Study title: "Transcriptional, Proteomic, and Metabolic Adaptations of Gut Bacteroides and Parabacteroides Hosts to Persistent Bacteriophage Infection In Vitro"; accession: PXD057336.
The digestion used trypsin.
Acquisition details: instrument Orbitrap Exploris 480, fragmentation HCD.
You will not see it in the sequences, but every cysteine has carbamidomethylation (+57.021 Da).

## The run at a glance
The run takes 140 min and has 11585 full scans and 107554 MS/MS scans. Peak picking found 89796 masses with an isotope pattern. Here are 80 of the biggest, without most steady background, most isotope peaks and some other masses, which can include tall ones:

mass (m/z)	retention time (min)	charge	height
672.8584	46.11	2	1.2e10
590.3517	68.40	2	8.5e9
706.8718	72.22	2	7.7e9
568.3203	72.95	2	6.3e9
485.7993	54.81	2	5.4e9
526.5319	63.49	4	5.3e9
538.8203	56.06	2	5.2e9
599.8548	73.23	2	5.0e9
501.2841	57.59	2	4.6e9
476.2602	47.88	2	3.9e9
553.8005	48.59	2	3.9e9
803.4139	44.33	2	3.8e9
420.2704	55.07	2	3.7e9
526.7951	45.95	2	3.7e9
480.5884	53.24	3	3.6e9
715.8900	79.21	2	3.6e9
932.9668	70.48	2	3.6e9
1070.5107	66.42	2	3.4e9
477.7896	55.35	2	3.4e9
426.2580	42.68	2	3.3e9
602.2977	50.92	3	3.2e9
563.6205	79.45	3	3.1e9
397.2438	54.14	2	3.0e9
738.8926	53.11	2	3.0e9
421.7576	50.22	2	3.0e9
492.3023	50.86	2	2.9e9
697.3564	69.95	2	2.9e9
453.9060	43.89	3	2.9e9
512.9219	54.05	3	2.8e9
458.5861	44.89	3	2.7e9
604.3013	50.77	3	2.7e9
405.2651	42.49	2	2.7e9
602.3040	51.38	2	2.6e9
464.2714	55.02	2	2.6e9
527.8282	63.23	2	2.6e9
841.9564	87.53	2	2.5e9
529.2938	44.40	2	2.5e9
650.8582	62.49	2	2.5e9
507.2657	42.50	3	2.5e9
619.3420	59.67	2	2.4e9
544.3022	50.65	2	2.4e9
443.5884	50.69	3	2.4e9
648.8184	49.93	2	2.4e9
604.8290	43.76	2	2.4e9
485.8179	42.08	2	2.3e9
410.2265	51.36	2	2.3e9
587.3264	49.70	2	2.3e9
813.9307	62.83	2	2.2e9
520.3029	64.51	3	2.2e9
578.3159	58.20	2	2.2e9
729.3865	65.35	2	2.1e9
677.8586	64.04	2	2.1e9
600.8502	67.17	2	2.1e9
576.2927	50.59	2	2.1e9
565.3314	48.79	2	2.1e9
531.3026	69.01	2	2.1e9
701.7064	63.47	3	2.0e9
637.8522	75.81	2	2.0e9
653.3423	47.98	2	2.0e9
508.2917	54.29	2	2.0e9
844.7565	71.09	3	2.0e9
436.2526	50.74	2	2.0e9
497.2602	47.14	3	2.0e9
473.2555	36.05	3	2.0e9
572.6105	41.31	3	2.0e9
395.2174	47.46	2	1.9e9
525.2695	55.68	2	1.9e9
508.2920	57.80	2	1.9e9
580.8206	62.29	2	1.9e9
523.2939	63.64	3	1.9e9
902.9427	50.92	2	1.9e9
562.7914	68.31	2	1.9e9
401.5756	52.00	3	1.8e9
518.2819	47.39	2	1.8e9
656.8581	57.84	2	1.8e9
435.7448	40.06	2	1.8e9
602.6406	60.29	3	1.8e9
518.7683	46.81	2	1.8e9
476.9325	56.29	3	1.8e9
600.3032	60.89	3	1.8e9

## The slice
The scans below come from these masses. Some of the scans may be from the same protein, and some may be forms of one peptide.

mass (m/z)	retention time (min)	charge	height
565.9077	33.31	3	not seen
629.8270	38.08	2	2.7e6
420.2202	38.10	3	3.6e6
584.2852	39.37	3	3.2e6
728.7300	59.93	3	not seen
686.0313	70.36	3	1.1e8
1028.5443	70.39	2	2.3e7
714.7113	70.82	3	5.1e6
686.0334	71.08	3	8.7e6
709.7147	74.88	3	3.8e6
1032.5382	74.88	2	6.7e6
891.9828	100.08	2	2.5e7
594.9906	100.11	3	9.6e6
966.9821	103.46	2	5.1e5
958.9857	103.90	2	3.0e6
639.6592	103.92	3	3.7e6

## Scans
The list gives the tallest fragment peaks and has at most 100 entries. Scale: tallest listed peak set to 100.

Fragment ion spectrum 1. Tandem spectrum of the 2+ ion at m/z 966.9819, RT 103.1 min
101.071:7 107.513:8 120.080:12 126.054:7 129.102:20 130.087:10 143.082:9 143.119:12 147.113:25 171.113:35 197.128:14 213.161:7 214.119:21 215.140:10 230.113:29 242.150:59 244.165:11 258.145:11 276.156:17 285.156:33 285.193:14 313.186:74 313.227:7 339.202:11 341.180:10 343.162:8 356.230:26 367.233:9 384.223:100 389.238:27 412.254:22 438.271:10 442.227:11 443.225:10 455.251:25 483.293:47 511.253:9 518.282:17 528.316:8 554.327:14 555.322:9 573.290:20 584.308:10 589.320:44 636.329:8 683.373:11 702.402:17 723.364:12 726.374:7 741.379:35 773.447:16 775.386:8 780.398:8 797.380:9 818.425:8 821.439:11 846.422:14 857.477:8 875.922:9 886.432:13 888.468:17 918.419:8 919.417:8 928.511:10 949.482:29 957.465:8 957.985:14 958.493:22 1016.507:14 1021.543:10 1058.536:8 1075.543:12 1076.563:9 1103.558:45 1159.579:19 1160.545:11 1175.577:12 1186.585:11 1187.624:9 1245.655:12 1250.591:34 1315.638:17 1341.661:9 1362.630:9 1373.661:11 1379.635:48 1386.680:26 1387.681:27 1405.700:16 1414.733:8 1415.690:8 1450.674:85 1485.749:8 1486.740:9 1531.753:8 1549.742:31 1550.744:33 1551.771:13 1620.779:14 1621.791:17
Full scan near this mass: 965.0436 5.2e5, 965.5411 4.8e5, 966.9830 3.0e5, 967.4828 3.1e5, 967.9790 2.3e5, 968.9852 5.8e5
First choice: AVAAAVAEM(ox)SQDAIAELEK
Probability: 99%
Not ruled out: none found
From: a variant or close relative of Isoleucine--tRNA ligase (ileS, A0A6N2TT18, Bacteroides intestinalis)
Annotation: 101.071 = Q immonium; 129.102 = y1-H2O; 130.087 = y1-NH3; 143.082 = AA internal; 143.119 = a2; 147.113 = y1; 171.113 = b2; 214.119 = AAA internal; 242.150 = b3; 258.145 = y2-H2O; 276.156 = y2; 285.193 = a4; 313.186 = b4; 356.230 = a5; 384.223 = b5; 389.238 = y3; 483.293 = b6; 518.282 = y4; 554.327 = b7; 589.320 = y5; 683.373 = b8; 702.402 = y6; 773.447 = y7; 846.422 = y16++; 888.468 = y8; 957.985 = parent-H2O++; 958.493 = parent-H2O++ M+1; 1103.558 = y10; 1250.591 = y11; 1315.638 = y12-CH4SO; 1379.635 = y12; 1386.680 = y13-CH4SO; 1387.681 = a15; 1415.690 = b15; 1450.674 = y13; 1485.749 = y14-CH4SO; 1486.740 = y14-CH4SO M+1; 1549.742 = y14; 1550.744 = y14 M+1; 1620.779 = y15; 1621.791 = y15 M+1

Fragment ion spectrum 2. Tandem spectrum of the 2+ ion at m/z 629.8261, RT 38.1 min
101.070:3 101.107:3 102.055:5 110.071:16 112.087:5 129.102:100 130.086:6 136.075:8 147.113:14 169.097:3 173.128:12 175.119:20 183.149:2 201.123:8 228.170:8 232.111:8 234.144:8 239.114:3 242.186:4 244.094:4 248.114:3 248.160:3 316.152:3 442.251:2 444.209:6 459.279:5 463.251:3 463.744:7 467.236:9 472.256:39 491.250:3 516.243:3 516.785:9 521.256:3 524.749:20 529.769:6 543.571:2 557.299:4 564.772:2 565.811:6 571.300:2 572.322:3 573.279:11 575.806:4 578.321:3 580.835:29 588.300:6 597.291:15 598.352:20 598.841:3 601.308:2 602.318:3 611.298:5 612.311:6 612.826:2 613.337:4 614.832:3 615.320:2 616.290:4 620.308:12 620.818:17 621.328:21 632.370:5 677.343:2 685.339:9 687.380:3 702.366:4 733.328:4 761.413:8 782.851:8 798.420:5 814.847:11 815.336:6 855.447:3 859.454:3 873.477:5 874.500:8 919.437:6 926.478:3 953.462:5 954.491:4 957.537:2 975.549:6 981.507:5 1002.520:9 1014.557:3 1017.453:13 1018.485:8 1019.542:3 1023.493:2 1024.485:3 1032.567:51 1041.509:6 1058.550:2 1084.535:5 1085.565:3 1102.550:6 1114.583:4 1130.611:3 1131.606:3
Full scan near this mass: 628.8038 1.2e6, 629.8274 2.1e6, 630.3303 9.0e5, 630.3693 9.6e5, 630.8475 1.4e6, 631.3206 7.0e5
First choice: SLDQINEAGRR
Probability: 99%
Not ruled out: none found
From: Epoxyqueuosine reductase QueH (queH, A0AB37ME38, Bacteroides intestinalis)
Annotation: 101.070 = Q immonium; 102.055 = E immonium; 112.087 = R-NH3 immonium; 173.128 = a2; 175.119 = y1; 201.123 = b2; 316.152 = b3; 442.251 = y4-NH3; 444.209 = b4; 459.279 = y4; 463.251 = y8-H2O++; 463.744 = y8-NH3++; 472.256 = y8++; 521.256 = y9-NH3++; 529.769 = y9++; 557.299 = b5; 571.300 = y5-NH3; 620.818 = parent-H2O++; 685.339 = y6-NH3; 702.366 = y6; 798.420 = y7-NH3; 926.478 = y8-NH3; 1041.509 = y9-NH3; 1084.535 = b10
Probably co-isolated: KKESVEGLVNR, 2+, precursor 629.86. Ions: 687.380 = y6; 873.477 = y8; 1002.520 = y9; 1130.611 = y10

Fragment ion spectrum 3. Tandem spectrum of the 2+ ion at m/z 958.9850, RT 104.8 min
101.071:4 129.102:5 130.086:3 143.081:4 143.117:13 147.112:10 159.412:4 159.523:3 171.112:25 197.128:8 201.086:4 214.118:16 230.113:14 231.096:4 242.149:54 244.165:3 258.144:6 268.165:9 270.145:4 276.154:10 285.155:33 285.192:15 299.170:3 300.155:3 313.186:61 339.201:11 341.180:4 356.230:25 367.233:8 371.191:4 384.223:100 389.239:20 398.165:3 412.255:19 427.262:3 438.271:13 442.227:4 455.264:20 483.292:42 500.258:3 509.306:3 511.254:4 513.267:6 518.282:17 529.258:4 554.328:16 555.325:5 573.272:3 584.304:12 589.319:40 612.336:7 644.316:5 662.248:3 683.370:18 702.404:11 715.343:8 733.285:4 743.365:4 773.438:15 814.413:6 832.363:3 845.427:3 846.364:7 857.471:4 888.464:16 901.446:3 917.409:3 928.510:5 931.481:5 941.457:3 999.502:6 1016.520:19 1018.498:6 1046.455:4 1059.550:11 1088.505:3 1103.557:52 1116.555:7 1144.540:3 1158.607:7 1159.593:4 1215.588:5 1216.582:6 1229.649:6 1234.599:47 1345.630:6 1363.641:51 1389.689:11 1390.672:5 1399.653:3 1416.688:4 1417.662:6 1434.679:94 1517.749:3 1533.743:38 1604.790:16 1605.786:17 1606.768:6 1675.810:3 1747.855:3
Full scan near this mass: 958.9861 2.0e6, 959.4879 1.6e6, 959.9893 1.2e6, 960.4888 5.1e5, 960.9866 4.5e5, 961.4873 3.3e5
Against scan 1, this peptide measures about 15.99 Da lighter. Recurring here: scan 1's y2, y3, y4, y5, y6, y7, y8 and y10. Moved by the same mass: scan 1's y11 to 1234.599, y12 to 1363.641, y13 to 1434.679, y14 to 1533.743, y15 to 1604.790.
First choice: AVAAAVAEMSQDAIAELEK
Probability: 99%
Not ruled out: none found
From: a variant or close relative of Isoleucine--tRNA ligase (ileS, A0A6N2TT18, Bacteroides intestinalis)
Annotation: 101.071 = Q immonium; 129.102 = y1-H2O; 130.086 = y1-NH3; 143.081 = AA internal; 143.117 = a2; 147.112 = y1; 171.112 = b2; 201.086 = AE internal; 214.118 = AAA internal; 242.149 = b3; 258.144 = y2-H2O; 276.154 = y2; 285.192 = a4; 300.155 = VAE internal; 313.186 = b4; 356.230 = a5; 371.191 = AVAE internal; 384.223 = b5; 389.239 = y3; 483.292 = b6; 500.258 = y9-NH3++; 518.282 = y4; 554.328 = b7; 589.319 = y5; 683.370 = b8; 702.404 = y6; 773.438 = y7; 814.413 = b9; 888.464 = y8; 901.446 = b10; 999.502 = y9-NH3; 1016.520 = y9; 1103.557 = y10; 1144.540 = b12; 1216.582 = y11-H2O; 1234.599 = y11; 1345.630 = y12-H2O; 1363.641 = y12; 1417.662 = y13-NH3; 1434.679 = y13; 1533.743 = y14; 1604.790 = y15; 1605.786 = y15 M+1; 1675.810 = y16

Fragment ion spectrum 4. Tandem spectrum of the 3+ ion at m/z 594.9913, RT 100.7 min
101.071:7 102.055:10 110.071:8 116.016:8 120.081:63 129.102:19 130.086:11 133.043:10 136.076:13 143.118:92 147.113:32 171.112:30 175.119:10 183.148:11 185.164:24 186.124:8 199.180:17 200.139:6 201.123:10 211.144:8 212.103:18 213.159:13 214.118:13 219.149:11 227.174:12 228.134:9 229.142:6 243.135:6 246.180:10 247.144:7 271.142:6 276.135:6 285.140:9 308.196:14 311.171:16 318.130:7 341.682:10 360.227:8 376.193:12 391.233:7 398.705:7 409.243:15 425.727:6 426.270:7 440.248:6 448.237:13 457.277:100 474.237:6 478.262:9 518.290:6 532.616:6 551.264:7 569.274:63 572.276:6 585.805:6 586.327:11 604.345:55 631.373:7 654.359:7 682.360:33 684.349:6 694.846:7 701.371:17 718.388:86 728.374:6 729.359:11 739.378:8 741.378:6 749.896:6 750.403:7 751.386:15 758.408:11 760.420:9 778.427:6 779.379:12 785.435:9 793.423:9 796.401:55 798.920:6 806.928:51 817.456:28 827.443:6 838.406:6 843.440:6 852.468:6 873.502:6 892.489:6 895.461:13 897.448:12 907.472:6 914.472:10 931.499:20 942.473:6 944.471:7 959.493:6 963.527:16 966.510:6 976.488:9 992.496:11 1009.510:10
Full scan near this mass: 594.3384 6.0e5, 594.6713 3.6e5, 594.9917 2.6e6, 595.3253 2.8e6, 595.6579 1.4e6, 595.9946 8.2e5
First choice: GLPPLTCLNVNFPNVK
Probability: 99%
Not ruled out: none found
From: 5'-nucleotidase SurE (surE, A0A3E4KSM7, Bacteroides intestinalis)
Annotation: 120.081 = F immonium; 129.102 = y1-H2O; 130.086 = y1-NH3; 133.043 = C(cam) immonium; 143.118 = a2; 147.113 = y1; 171.112 = b2; 183.148 = LP-CO internal; 186.124 = NV-CO internal; 200.139 = LN-CO internal; 211.144 = LP internal; 212.103 = PN internal; 214.118 = NV internal; 228.134 = LN internal; 229.142 = y4++; 246.180 = y2; 308.196 = LPP internal; 311.171 = PNV internal; 360.227 = y3; 409.243 = PPLT internal; 440.248 = y4-NH3; 457.277 = y4; 569.274 = PPLTC internal; 604.345 = y5; 682.360 = PPLTCL internal; 718.388 = y6; 739.378 = b7; 749.896 = y13-NH3++; 750.403 = y13-NH3++ M+1; 758.408 = y13++; 806.928 = y14++; 817.456 = y7; 852.468 = b8; 914.472 = y8-NH3; 931.499 = y8; 966.510 = b9

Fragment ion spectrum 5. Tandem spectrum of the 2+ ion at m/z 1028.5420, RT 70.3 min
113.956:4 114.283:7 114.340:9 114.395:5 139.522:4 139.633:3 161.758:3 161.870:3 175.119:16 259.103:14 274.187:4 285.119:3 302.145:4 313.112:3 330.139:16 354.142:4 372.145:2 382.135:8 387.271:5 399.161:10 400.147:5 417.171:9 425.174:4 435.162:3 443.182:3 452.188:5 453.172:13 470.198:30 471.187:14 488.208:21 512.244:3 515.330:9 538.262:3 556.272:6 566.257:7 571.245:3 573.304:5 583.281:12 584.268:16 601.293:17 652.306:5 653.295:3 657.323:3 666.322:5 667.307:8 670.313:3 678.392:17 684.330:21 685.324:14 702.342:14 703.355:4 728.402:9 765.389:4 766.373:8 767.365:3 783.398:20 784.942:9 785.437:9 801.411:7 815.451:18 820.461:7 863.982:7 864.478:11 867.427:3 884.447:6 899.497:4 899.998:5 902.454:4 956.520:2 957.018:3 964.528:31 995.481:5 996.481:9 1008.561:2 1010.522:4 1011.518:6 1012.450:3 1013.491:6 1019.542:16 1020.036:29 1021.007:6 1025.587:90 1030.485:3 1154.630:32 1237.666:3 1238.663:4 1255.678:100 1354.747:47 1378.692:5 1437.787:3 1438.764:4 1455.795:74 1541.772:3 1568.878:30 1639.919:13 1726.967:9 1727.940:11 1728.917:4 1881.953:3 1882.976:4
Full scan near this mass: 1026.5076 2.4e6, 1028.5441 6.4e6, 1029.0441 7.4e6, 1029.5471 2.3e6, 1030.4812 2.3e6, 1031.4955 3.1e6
First choice: SGNASALTVTEPIHYQLVR
Probability: 99%
Not ruled out: none found
From: 5'-nucleotidase SurE (surE, A0A3E4KSM7, Bacteroides intestinalis)
Annotation: 175.119 = y1; 259.103 = b3; 274.187 = y2; 302.145 = a4; 313.112 = b4-NH3; 330.139 = b4; 387.271 = y3; 399.161 = b5-H2O; 400.147 = b5-NH3; 417.171 = b5; 470.198 = b6-H2O; 471.187 = b6-NH3; 488.208 = b6; 515.330 = y4; 583.281 = b7-H2O; 584.268 = b7-NH3; 601.293 = b7; 678.392 = y5; 684.330 = b8-H2O; 702.342 = b8; 728.402 = y12++; 783.398 = b9-H2O; 784.942 = y13++; 785.437 = y13++ M+1; 801.411 = b9; 815.451 = y6; 820.461 = y14++; 863.982 = y15++; 864.478 = y15++ M+1; 884.447 = b10-H2O; 899.497 = y16++; 899.998 = y16++ M+1; 902.454 = b10; 956.520 = y17++; 957.018 = y17++ M+1; 1008.561 = y8-NH3; 1013.491 = b11-H2O; 1019.542 = parent-H2O++; 1020.036 = parent-NH3++; 1025.587 = y8; 1154.630 = y9; 1237.666 = y10-H2O; 1238.663 = y10-NH3; 1255.678 = y10; 1354.747 = y11; 1378.692 = b14; 1437.787 = y12-H2O; 1438.764 = y12-NH3; 1455.795 = y12; 1568.878 = y13; 1639.919 = y14; 1881.953 = b18

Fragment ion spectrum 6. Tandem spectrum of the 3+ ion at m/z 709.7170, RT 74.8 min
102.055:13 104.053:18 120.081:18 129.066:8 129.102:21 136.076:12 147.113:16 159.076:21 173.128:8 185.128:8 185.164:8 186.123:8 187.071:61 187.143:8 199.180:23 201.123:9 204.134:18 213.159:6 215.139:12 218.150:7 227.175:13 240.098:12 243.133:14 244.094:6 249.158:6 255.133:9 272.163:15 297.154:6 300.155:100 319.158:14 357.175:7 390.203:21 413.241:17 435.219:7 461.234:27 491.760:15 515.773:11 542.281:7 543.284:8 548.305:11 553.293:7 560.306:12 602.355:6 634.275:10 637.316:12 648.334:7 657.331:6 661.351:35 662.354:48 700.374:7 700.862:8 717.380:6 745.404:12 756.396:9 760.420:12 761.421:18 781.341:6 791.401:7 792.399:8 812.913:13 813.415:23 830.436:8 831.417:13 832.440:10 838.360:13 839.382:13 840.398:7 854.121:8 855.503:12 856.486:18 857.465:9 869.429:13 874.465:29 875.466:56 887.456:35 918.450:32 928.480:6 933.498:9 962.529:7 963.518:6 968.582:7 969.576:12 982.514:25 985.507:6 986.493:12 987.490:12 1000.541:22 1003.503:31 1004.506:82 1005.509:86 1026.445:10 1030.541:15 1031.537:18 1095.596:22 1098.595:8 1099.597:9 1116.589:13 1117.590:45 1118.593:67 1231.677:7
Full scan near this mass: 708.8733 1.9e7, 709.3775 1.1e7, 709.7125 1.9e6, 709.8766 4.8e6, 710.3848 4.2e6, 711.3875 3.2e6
First choice: MENQRPLILISNDDGVIAK as its M+1 isotope
Probability: 90%
Not ruled out: none found
From: 5'-nucleotidase SurE (surE, A0A3E4KSM7, Bacteroides intestinalis)
Annotation: 102.055 = E immonium; 104.053 = M immonium; 129.102 = y1-H2O; 147.113 = y1; 201.123 = y2-NH3; 218.150 = y2; 435.219 = b7++; 491.760 = b8++; 548.305 = b9++; 602.355 = y6; 717.380 = y7; 813.415 = y8-H2O; 831.417 = y8; 840.398 = b15-NH3++; 869.429 = b7; 918.450 = y9; 982.514 = b8; 1031.537 = y10; 1095.596 = b9

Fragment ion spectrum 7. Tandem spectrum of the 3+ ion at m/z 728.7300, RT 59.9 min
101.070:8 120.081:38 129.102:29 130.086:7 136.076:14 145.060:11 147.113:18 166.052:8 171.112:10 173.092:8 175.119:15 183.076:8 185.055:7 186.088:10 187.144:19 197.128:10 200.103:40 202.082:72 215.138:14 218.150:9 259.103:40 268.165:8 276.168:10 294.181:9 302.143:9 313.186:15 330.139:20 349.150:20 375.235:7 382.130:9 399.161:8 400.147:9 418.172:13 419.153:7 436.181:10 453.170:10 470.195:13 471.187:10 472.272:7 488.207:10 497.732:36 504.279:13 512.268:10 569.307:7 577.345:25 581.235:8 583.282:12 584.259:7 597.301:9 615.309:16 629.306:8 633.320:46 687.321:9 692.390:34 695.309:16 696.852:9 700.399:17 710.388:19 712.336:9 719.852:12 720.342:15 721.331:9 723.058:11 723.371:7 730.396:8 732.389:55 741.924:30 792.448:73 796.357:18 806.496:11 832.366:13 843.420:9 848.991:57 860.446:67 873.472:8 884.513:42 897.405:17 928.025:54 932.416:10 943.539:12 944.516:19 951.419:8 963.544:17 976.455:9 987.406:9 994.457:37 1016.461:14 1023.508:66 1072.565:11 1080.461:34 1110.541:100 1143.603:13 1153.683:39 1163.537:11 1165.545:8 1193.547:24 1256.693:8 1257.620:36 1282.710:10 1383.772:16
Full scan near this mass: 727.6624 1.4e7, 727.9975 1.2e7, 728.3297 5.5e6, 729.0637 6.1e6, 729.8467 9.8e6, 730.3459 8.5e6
Relative to scan 5, the neutral mass is about 128.10 Da heavier. The peaks in common include that scan's b3, b4 and b6. Shifted by that mass, divided by the ion's charge: that scan's y6 to 943.539 (y7 here), y8 to 1153.683 (y9 here), y10 to 1383.772 (y11 here), y12++ to 792.448 (y13++ here), y13++ to 848.991 (y14++ here).
First choice: SGNASALTVTEPIHYQLVRK
Probability: 99%
Not ruled out: none found
From: 5'-nucleotidase SurE (surE, A0A3E4KSM7, Bacteroides intestinalis)
Annotation: 101.070 = Q immonium; 129.102 = y1-H2O; 130.086 = y1-NH3; 136.076 = Y immonium; 145.060 = b2; 147.113 = y1; 259.103 = b3; 302.143 = a4; 330.139 = b4; 399.161 = b5-H2O; 400.147 = b5-NH3; 470.195 = b6-H2O; 471.187 = b6-NH3; 472.272 = y7++; 488.207 = b6; 504.279 = YQLV internal; 577.345 = y9++; 583.282 = b7-H2O; 692.390 = y11++; 723.058 = parent-NH3+++; 741.924 = y12++; 792.448 = y13++; 848.991 = y14++; 884.513 = y15++; 928.025 = y16++; 943.539 = y7; 963.544 = y17++; 1110.541 = b12-H2O; 1153.683 = y9; 1383.772 = y11
Probably co-isolated: LASTHYYDELPTTGNEYGR, 3+, precursor 729.67. Ions: 175.119 = y1; 695.309 = y6; 796.357 = y7; 897.405 = y8; 951.419 = b8; 994.457 = y9; 1080.461 = b9; 1193.547 = b10

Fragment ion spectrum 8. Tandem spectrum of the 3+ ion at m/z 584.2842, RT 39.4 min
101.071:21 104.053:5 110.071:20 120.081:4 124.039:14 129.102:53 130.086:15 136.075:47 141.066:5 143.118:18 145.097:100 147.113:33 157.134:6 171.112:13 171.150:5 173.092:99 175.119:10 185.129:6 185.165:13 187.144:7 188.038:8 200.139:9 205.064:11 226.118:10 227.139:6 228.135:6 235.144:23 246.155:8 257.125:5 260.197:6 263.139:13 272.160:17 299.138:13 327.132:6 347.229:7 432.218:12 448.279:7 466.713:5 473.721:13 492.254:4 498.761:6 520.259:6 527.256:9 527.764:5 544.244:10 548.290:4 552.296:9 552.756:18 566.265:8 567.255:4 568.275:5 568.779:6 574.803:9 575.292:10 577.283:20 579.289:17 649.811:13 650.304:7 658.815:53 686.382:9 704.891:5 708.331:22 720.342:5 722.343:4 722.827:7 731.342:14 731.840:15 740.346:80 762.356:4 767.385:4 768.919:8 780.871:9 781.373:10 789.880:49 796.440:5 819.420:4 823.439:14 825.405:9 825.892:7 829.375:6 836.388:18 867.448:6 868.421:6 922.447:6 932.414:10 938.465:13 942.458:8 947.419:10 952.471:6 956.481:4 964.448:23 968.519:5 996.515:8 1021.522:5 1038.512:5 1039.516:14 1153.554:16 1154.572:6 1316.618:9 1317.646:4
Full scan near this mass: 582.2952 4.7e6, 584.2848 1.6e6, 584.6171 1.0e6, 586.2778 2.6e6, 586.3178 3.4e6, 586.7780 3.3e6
First choice: TAVYYNTDHTHTSLK
Probability: 99%
Not ruled out: none found
From: Putative rhamnogalacturonan acetylesterase YesY (yesY, A0A6N2R1T7, Bacteroides intestinalis)
Annotation: 110.071 = H immonium; 129.102 = y1-H2O; 130.086 = y1-NH3; 136.075 = Y immonium; 143.118 = AV-CO internal; 145.097 = a2; 147.113 = y1; 171.112 = AV internal; 173.092 = b2; 235.144 = VY-CO internal; 260.197 = y2; 263.139 = VY internal; 272.160 = b3; 299.138 = YY-CO internal; 327.132 = YY internal; 347.229 = y3; 448.279 = y4; 520.259 = y9++; 568.275 = y10-H2O++; 568.779 = y10-H2O++ M+1; 577.283 = y10++; 649.811 = y11-H2O++; 650.304 = y11-NH3++; 658.815 = y11++; 686.382 = y6; 731.342 = y12-H2O++; 731.840 = y12-NH3++; 740.346 = y12++; 780.871 = y13-H2O++; 781.373 = y13-NH3++; 789.880 = y13++; 823.439 = y7; 825.405 = y14++; 938.465 = y8; 1039.516 = y9; 1153.554 = y10; 1316.618 = y11

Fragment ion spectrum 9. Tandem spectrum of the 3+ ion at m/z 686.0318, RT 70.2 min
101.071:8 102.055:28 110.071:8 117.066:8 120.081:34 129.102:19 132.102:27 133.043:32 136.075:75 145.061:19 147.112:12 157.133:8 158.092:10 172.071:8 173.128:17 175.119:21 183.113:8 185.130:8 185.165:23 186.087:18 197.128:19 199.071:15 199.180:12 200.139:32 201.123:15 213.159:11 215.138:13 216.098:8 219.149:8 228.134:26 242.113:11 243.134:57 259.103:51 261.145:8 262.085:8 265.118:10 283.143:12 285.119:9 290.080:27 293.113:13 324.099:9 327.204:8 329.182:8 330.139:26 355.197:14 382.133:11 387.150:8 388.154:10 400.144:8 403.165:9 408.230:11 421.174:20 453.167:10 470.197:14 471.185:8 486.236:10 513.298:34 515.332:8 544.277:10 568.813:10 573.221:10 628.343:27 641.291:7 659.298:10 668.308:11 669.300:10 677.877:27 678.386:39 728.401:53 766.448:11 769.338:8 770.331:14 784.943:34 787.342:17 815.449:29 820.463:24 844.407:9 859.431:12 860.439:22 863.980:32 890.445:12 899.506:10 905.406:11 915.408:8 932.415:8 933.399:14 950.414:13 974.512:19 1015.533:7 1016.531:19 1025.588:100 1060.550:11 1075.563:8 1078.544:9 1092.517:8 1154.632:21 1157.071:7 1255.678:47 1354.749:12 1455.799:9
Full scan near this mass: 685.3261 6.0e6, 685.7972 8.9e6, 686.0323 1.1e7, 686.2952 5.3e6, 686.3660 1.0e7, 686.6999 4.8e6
Same neutral mass as scan 5, in a different charge state and at about the same time. Shared peaks include that scan's y9, y10, y11, y12, y12++, y13++, y14++ and y15++.
First choice: SGNASALTVTEPIHYQLVR
Probability: 99%
Not ruled out: none found
From: 5'-nucleotidase SurE (surE, A0A3E4KSM7, Bacteroides intestinalis)
Annotation: 101.071 = Q immonium; 102.055 = E immonium; 110.071 = H immonium; 117.066 = a2; 136.075 = Y immonium; 145.061 = b2; 157.133 = AL-CO internal; 158.092 = y1-NH3; 172.071 = GN internal; 173.128 = TV-CO internal; 175.119 = y1; 183.113 = TV-H2O internal; 185.130 = AL internal; 185.165 = LV-CO internal; 186.087 = NA internal; 197.128 = LT-H2O internal; 201.123 = TV internal; 213.159 = LV internal; 215.138 = LT internal; 259.103 = b3; 330.139 = b4; 400.144 = b5-NH3; 408.230 = y6++; 470.197 = b6-H2O; 471.185 = b6-NH3; 513.298 = y8++; 515.332 = y4; 568.813 = y9-H2O++; 628.343 = y10++; 677.877 = y11++; 678.386 = y5; 728.401 = y12++; 784.943 = y13++; 815.449 = y6; 820.463 = y14++; 863.980 = y15++; 1025.588 = y8; 1154.632 = y9; 1255.678 = y10; 1354.749 = y11; 1455.799 = y12

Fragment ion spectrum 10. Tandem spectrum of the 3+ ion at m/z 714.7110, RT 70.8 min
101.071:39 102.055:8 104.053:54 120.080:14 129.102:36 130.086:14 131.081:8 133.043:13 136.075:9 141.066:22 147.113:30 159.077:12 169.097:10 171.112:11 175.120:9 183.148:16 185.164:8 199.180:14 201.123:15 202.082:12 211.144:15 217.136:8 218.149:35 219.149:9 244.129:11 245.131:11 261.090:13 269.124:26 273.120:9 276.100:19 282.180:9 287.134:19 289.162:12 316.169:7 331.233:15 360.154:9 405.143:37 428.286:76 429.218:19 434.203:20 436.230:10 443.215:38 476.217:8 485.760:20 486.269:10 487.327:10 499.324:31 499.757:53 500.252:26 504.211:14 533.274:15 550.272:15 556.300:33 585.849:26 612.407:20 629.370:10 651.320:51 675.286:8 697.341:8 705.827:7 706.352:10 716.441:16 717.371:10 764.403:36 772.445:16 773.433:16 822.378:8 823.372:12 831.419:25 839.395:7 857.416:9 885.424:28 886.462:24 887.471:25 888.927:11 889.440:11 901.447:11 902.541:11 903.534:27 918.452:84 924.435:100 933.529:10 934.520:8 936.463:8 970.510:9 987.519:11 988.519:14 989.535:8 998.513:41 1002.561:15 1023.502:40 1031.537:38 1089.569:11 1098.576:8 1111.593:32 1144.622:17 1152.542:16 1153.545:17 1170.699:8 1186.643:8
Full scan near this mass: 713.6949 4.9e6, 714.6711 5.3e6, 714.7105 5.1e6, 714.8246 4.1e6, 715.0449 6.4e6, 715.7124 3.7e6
First choice: M(ox)ENQRPLILISNDDGVIAK
Probability: 99%
Not ruled out: none found
From: 5'-nucleotidase SurE (surE, A0A3E4KSM7, Bacteroides intestinalis)
Annotation: 101.071 = Q immonium; 102.055 = E immonium; 104.053 = M immonium; 129.102 = y1-H2O; 130.086 = y1-NH3; 147.113 = y1; 201.123 = y2-NH3; 218.149 = y2; 331.233 = y3; 443.215 = b7++; 487.327 = y5; 499.757 = b8++; 556.300 = b9++; 675.286 = b5; 717.371 = y7; 831.419 = y8; 885.424 = b7; 918.452 = y9; 933.529 = y17++; 970.510 = a8; 989.535 = y18-NH3++; 998.513 = b8; 1031.537 = y10; 1111.593 = b9; 1144.622 = y11

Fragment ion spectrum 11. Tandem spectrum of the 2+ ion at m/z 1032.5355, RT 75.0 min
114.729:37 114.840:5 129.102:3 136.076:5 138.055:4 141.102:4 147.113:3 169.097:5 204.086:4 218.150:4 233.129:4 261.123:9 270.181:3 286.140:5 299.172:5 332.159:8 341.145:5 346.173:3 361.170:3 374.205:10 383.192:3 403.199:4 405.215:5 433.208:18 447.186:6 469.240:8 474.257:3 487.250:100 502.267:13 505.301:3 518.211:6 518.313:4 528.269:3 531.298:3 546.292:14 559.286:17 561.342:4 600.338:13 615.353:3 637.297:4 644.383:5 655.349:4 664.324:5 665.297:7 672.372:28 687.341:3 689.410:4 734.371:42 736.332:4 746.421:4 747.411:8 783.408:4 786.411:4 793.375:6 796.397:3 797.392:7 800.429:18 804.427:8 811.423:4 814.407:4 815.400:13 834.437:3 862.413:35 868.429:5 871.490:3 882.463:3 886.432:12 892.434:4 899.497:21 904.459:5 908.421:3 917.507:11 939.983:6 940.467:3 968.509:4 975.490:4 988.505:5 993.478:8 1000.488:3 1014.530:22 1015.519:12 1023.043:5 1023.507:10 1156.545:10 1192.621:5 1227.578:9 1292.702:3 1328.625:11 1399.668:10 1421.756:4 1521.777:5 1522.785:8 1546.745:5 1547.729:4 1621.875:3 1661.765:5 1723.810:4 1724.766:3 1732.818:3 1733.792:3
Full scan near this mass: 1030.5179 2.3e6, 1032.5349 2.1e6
First choice: unknown

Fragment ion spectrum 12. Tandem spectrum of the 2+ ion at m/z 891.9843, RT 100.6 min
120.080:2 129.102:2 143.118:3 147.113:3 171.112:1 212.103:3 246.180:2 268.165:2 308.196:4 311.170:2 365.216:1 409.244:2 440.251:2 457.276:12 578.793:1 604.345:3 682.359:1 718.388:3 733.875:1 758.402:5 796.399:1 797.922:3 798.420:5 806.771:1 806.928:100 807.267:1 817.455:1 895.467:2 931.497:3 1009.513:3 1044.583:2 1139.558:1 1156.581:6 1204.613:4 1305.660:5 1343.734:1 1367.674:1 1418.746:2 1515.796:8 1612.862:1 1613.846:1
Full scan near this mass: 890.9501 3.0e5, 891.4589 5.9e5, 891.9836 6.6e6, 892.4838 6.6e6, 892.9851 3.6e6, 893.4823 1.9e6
Same neutral mass as scan 4, at another charge and at about the same time. The peaks in common include that scan's y2, y4, y5, y6, y7, y8, y13++ and y14++.
First choice: GLPPLTCLNVNFPNVK
Probability: 99%
Not ruled out: none found
From: 5'-nucleotidase SurE (surE, A0A3E4KSM7, Bacteroides intestinalis)
Annotation: 120.080 = F immonium; 129.102 = y1-H2O; 143.118 = a2; 147.113 = y1; 171.112 = b2; 212.103 = PN internal; 246.180 = y2; 268.165 = b3; 308.196 = LPP internal; 311.170 = PNV internal; 365.216 = b4; 409.244 = PPLT internal; 440.251 = y4-NH3; 457.276 = y4; 604.345 = y5; 682.359 = PPLTCL internal; 718.388 = y6; 758.402 = y13++; 797.922 = y14-H2O++; 798.420 = y14-NH3++; 806.928 = y14++; 817.455 = y7; 931.497 = y8; 1044.583 = y9; 1204.613 = y10; 1305.660 = y11; 1418.746 = y12; 1515.796 = y13; 1612.862 = y14

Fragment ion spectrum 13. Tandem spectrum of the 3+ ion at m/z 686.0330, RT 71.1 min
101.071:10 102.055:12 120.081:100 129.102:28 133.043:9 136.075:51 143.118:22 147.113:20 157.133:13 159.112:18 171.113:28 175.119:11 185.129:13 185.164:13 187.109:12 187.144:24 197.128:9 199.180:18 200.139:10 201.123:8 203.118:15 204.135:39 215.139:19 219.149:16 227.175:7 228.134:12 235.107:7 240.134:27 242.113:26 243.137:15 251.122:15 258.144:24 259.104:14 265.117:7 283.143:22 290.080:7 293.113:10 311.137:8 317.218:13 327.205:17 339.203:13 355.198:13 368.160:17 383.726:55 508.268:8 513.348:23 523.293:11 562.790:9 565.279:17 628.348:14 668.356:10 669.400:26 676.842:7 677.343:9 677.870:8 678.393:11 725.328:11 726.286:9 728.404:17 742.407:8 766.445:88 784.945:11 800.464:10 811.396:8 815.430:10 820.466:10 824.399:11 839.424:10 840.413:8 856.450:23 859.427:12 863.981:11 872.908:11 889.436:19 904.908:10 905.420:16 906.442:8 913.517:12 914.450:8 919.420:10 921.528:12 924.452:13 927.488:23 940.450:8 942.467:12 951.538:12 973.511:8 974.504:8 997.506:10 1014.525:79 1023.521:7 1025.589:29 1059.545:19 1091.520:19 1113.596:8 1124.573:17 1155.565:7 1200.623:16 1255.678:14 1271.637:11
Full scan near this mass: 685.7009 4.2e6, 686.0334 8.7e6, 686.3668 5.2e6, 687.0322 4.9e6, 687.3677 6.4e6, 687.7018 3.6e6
The same precursor as scan 9. Recurring here: that scan's y8, y10, y10++, y11++, y12++, y13++, y14++ and y15++.
First choice: SGNASALTVTEPIHYQLVR
Probability: 90%
Not ruled out: none found
From: 5'-nucleotidase SurE (surE, A0A3E4KSM7, Bacteroides intestinalis)
Annotation: 101.071 = Q immonium; 102.055 = E immonium; 136.075 = Y immonium; 175.119 = y1; 259.104 = b3; 628.348 = y10++; 677.870 = y11++; 678.393 = y5; 728.404 = y12++; 784.945 = y13++; 820.466 = y14++; 863.981 = y15++; 1025.589 = y8; 1255.678 = y10

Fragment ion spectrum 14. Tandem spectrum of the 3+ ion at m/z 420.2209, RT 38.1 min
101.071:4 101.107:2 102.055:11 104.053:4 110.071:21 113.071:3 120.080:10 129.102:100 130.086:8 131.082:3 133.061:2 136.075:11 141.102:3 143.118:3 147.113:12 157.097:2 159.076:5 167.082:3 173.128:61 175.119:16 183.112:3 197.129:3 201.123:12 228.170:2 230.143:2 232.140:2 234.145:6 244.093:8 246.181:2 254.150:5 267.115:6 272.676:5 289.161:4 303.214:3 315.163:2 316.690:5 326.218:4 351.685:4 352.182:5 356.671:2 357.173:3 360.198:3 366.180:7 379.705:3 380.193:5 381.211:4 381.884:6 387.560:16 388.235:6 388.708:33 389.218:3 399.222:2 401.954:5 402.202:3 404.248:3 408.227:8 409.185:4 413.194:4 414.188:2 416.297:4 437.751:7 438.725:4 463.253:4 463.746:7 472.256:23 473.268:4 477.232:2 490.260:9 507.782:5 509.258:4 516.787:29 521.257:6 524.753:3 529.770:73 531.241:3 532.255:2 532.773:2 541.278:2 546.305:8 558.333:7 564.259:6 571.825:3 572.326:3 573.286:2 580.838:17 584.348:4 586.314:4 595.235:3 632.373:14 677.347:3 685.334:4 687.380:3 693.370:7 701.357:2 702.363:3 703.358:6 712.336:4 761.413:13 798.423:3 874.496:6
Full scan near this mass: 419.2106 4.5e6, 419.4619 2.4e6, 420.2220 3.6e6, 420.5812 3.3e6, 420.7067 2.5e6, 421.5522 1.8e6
Same neutral mass as scan 2, in a different charge state and at about the same time. The peaks in common include that scan's b2, y1, y6, y8++ and y9++.
First choice: SLDQINEAGRR
Probability: 99%
Not ruled out: none found
From: Epoxyqueuosine reductase QueH (queH, A0AB37ME38, Bacteroides intestinalis)
Annotation: 101.071 = Q immonium; 102.055 = E immonium; 173.128 = a2; 175.119 = y1; 183.112 = b2-H2O; 201.123 = b2; 230.143 = y4++; 351.685 = y6++; 399.222 = y7-H2O++; 408.227 = y7++; 463.253 = y8-H2O++; 463.746 = y8-NH3++; 472.256 = y8++; 521.257 = y9-NH3++; 529.770 = y9++; 586.314 = y10++; 685.334 = y6-NH3; 702.363 = y6; 798.423 = y7-NH3
Probably co-isolated: VKGTLESELKR, 3+, precursor 420.58. Ions: 228.170 = b2; 303.214 = y2; 416.297 = y3; 632.373 = y5; 761.413 = y6; 874.496 = y7

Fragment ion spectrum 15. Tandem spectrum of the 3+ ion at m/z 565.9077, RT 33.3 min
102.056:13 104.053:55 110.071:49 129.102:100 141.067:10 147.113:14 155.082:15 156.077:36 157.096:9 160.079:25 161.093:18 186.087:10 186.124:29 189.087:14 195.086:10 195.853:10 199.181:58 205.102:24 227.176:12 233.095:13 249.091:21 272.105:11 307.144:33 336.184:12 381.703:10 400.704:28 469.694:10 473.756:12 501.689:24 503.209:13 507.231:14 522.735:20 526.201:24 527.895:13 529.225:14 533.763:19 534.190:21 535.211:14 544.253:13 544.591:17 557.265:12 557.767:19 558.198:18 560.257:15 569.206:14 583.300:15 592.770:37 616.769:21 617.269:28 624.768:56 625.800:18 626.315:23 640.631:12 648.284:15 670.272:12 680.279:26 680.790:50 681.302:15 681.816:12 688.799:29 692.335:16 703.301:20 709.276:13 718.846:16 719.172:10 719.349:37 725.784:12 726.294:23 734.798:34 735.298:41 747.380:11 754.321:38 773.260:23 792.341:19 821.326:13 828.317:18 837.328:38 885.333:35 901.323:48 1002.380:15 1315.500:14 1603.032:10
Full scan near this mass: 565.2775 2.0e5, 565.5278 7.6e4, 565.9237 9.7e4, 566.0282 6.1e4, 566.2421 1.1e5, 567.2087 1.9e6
First choice: TSMQGM(ox)EDEPERGGR
Probability: 80%
Not ruled out: TSM(ox)QGMEDEPERGGR (10%)
Localization is not certain.
From: Epoxyqueuosine reductase QueH (queH, A0AB37ME38, Bacteroides intestinalis)
Annotation for the first candidate: 102.056 = E immonium; 104.053 = M immonium; 161.093 = a2; 189.087 = b2; 336.184 = y6++; 400.704 = y7++; 522.735 = y9++; 592.770 = y11-CH4SO++; 624.768 = y11++; 680.279 = y12-NH3++; 688.799 = y12++; 754.321 = y13++

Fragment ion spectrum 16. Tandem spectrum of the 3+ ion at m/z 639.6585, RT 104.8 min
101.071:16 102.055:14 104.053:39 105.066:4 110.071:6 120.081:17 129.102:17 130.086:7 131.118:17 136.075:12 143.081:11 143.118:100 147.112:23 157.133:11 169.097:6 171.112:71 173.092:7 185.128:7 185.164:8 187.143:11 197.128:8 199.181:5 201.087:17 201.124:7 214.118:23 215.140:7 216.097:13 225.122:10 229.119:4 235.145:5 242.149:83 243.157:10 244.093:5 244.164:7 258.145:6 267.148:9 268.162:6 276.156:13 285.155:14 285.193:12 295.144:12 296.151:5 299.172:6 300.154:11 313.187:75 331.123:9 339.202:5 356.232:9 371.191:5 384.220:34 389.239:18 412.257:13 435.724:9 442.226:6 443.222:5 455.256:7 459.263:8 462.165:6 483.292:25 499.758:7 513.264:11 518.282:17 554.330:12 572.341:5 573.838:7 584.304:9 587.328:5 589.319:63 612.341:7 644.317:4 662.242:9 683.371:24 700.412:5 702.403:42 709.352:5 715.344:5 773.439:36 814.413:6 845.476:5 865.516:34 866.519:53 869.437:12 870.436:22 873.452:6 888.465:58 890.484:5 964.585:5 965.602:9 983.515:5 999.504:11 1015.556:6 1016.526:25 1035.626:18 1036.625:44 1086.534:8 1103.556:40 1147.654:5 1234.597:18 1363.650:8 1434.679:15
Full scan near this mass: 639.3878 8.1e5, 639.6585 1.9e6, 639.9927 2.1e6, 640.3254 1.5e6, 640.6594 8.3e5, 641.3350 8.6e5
Same neutral mass as scan 3, at another charge and at about the same time. The peaks in common include scan 3's y6, y7, y8, y9, y10, y11, y12 and y13.
First choice: AVAAAVAEMSQDAIAELEK
Probability: 99%
Not ruled out: none found
From: a variant or close relative of Isoleucine--tRNA ligase (ileS, A0A6N2TT18, Bacteroides intestinalis)
Annotation: 101.071 = Q immonium; 102.055 = E immonium; 104.053 = M immonium; 129.102 = y1-H2O; 130.086 = y1-NH3; 143.081 = AA internal; 143.118 = a2; 147.112 = y1; 157.133 = AI-CO internal; 171.112 = b2; 173.092 = AE-CO internal; 185.128 = AI internal; 201.087 = AE internal; 214.118 = AAA internal; 216.097 = SQ internal; 242.149 = b3; 244.093 = QD internal; 258.145 = y2-H2O; 276.156 = y2; 285.193 = a4; 300.154 = VAE internal; 313.187 = b4; 331.123 = SQD internal; 371.191 = AVAE internal; 384.220 = b5; 389.239 = y3; 462.165 = MSQD internal; 483.292 = b6; 499.758 = y9-H2O++; 518.282 = y4; 554.330 = b7; 589.319 = y5; 683.371 = b8; 702.403 = y6; 773.439 = y7; 814.413 = b9; 888.465 = y8; 999.504 = y9-NH3; 1016.526 = y9; 1086.534 = y10-NH3; 1103.556 = y10; 1234.597 = y11; 1363.650 = y12; 1434.679 = y13
Probably co-isolated: IQAVPTFILFK, 2+, precursor 638.89. Ions: 412.257 = b4; 865.516 = y7; 964.585 = y8; 1035.626 = y9

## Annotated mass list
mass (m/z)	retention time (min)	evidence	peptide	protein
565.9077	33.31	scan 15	TSMQGM(ox)EDEPERGGR (site uncertain)	queH
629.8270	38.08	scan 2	SLDQINEAGRR	queH
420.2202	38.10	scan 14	SLDQINEAGRR	queH
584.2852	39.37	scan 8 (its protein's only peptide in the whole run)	TAVYYNTDHTHTSLK	yesY (rests on one peptide)
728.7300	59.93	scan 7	SGNASALTVTEPIHYQLVRK	surE
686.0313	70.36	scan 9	SGNASALTVTEPIHYQLVR	surE
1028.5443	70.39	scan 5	SGNASALTVTEPIHYQLVR	surE
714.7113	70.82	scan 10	M(ox)ENQRPLILISNDDGVIAK	surE
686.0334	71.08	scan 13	SGNASALTVTEPIHYQLVR	surE
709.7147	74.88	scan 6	MENQRPLILISNDDGVIAK as its M+1 isotope	surE
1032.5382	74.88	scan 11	unknown	-
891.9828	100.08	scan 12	GLPPLTCLNVNFPNVK	surE
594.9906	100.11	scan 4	GLPPLTCLNVNFPNVK	surE
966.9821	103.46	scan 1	AVAAAVAEM(ox)SQDAIAELEK	a variant or close relative of ileS
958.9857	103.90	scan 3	AVAAAVAEMSQDAIAELEK	a variant or close relative of ileS
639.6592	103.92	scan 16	AVAAAVAEMSQDAIAELEK	a variant or close relative of ileS

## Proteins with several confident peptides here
- Scans 2, 14 and 15: 2 peptides of Epoxyqueuosine reductase QueH (queH, A0AB37ME38, Bacteroides intestinalis). These scans cover residues 82-96 and 131-141 of its 195 residues.
- Scans 4, 5, 6, 7, 9, 10, 12 and 13: 4 peptides of 5'-nucleotidase SurE (surE, A0A3E4KSM7, Bacteroides intestinalis). These scans cover residues 1-19, 44-63 and 160-175 of its 254 residues.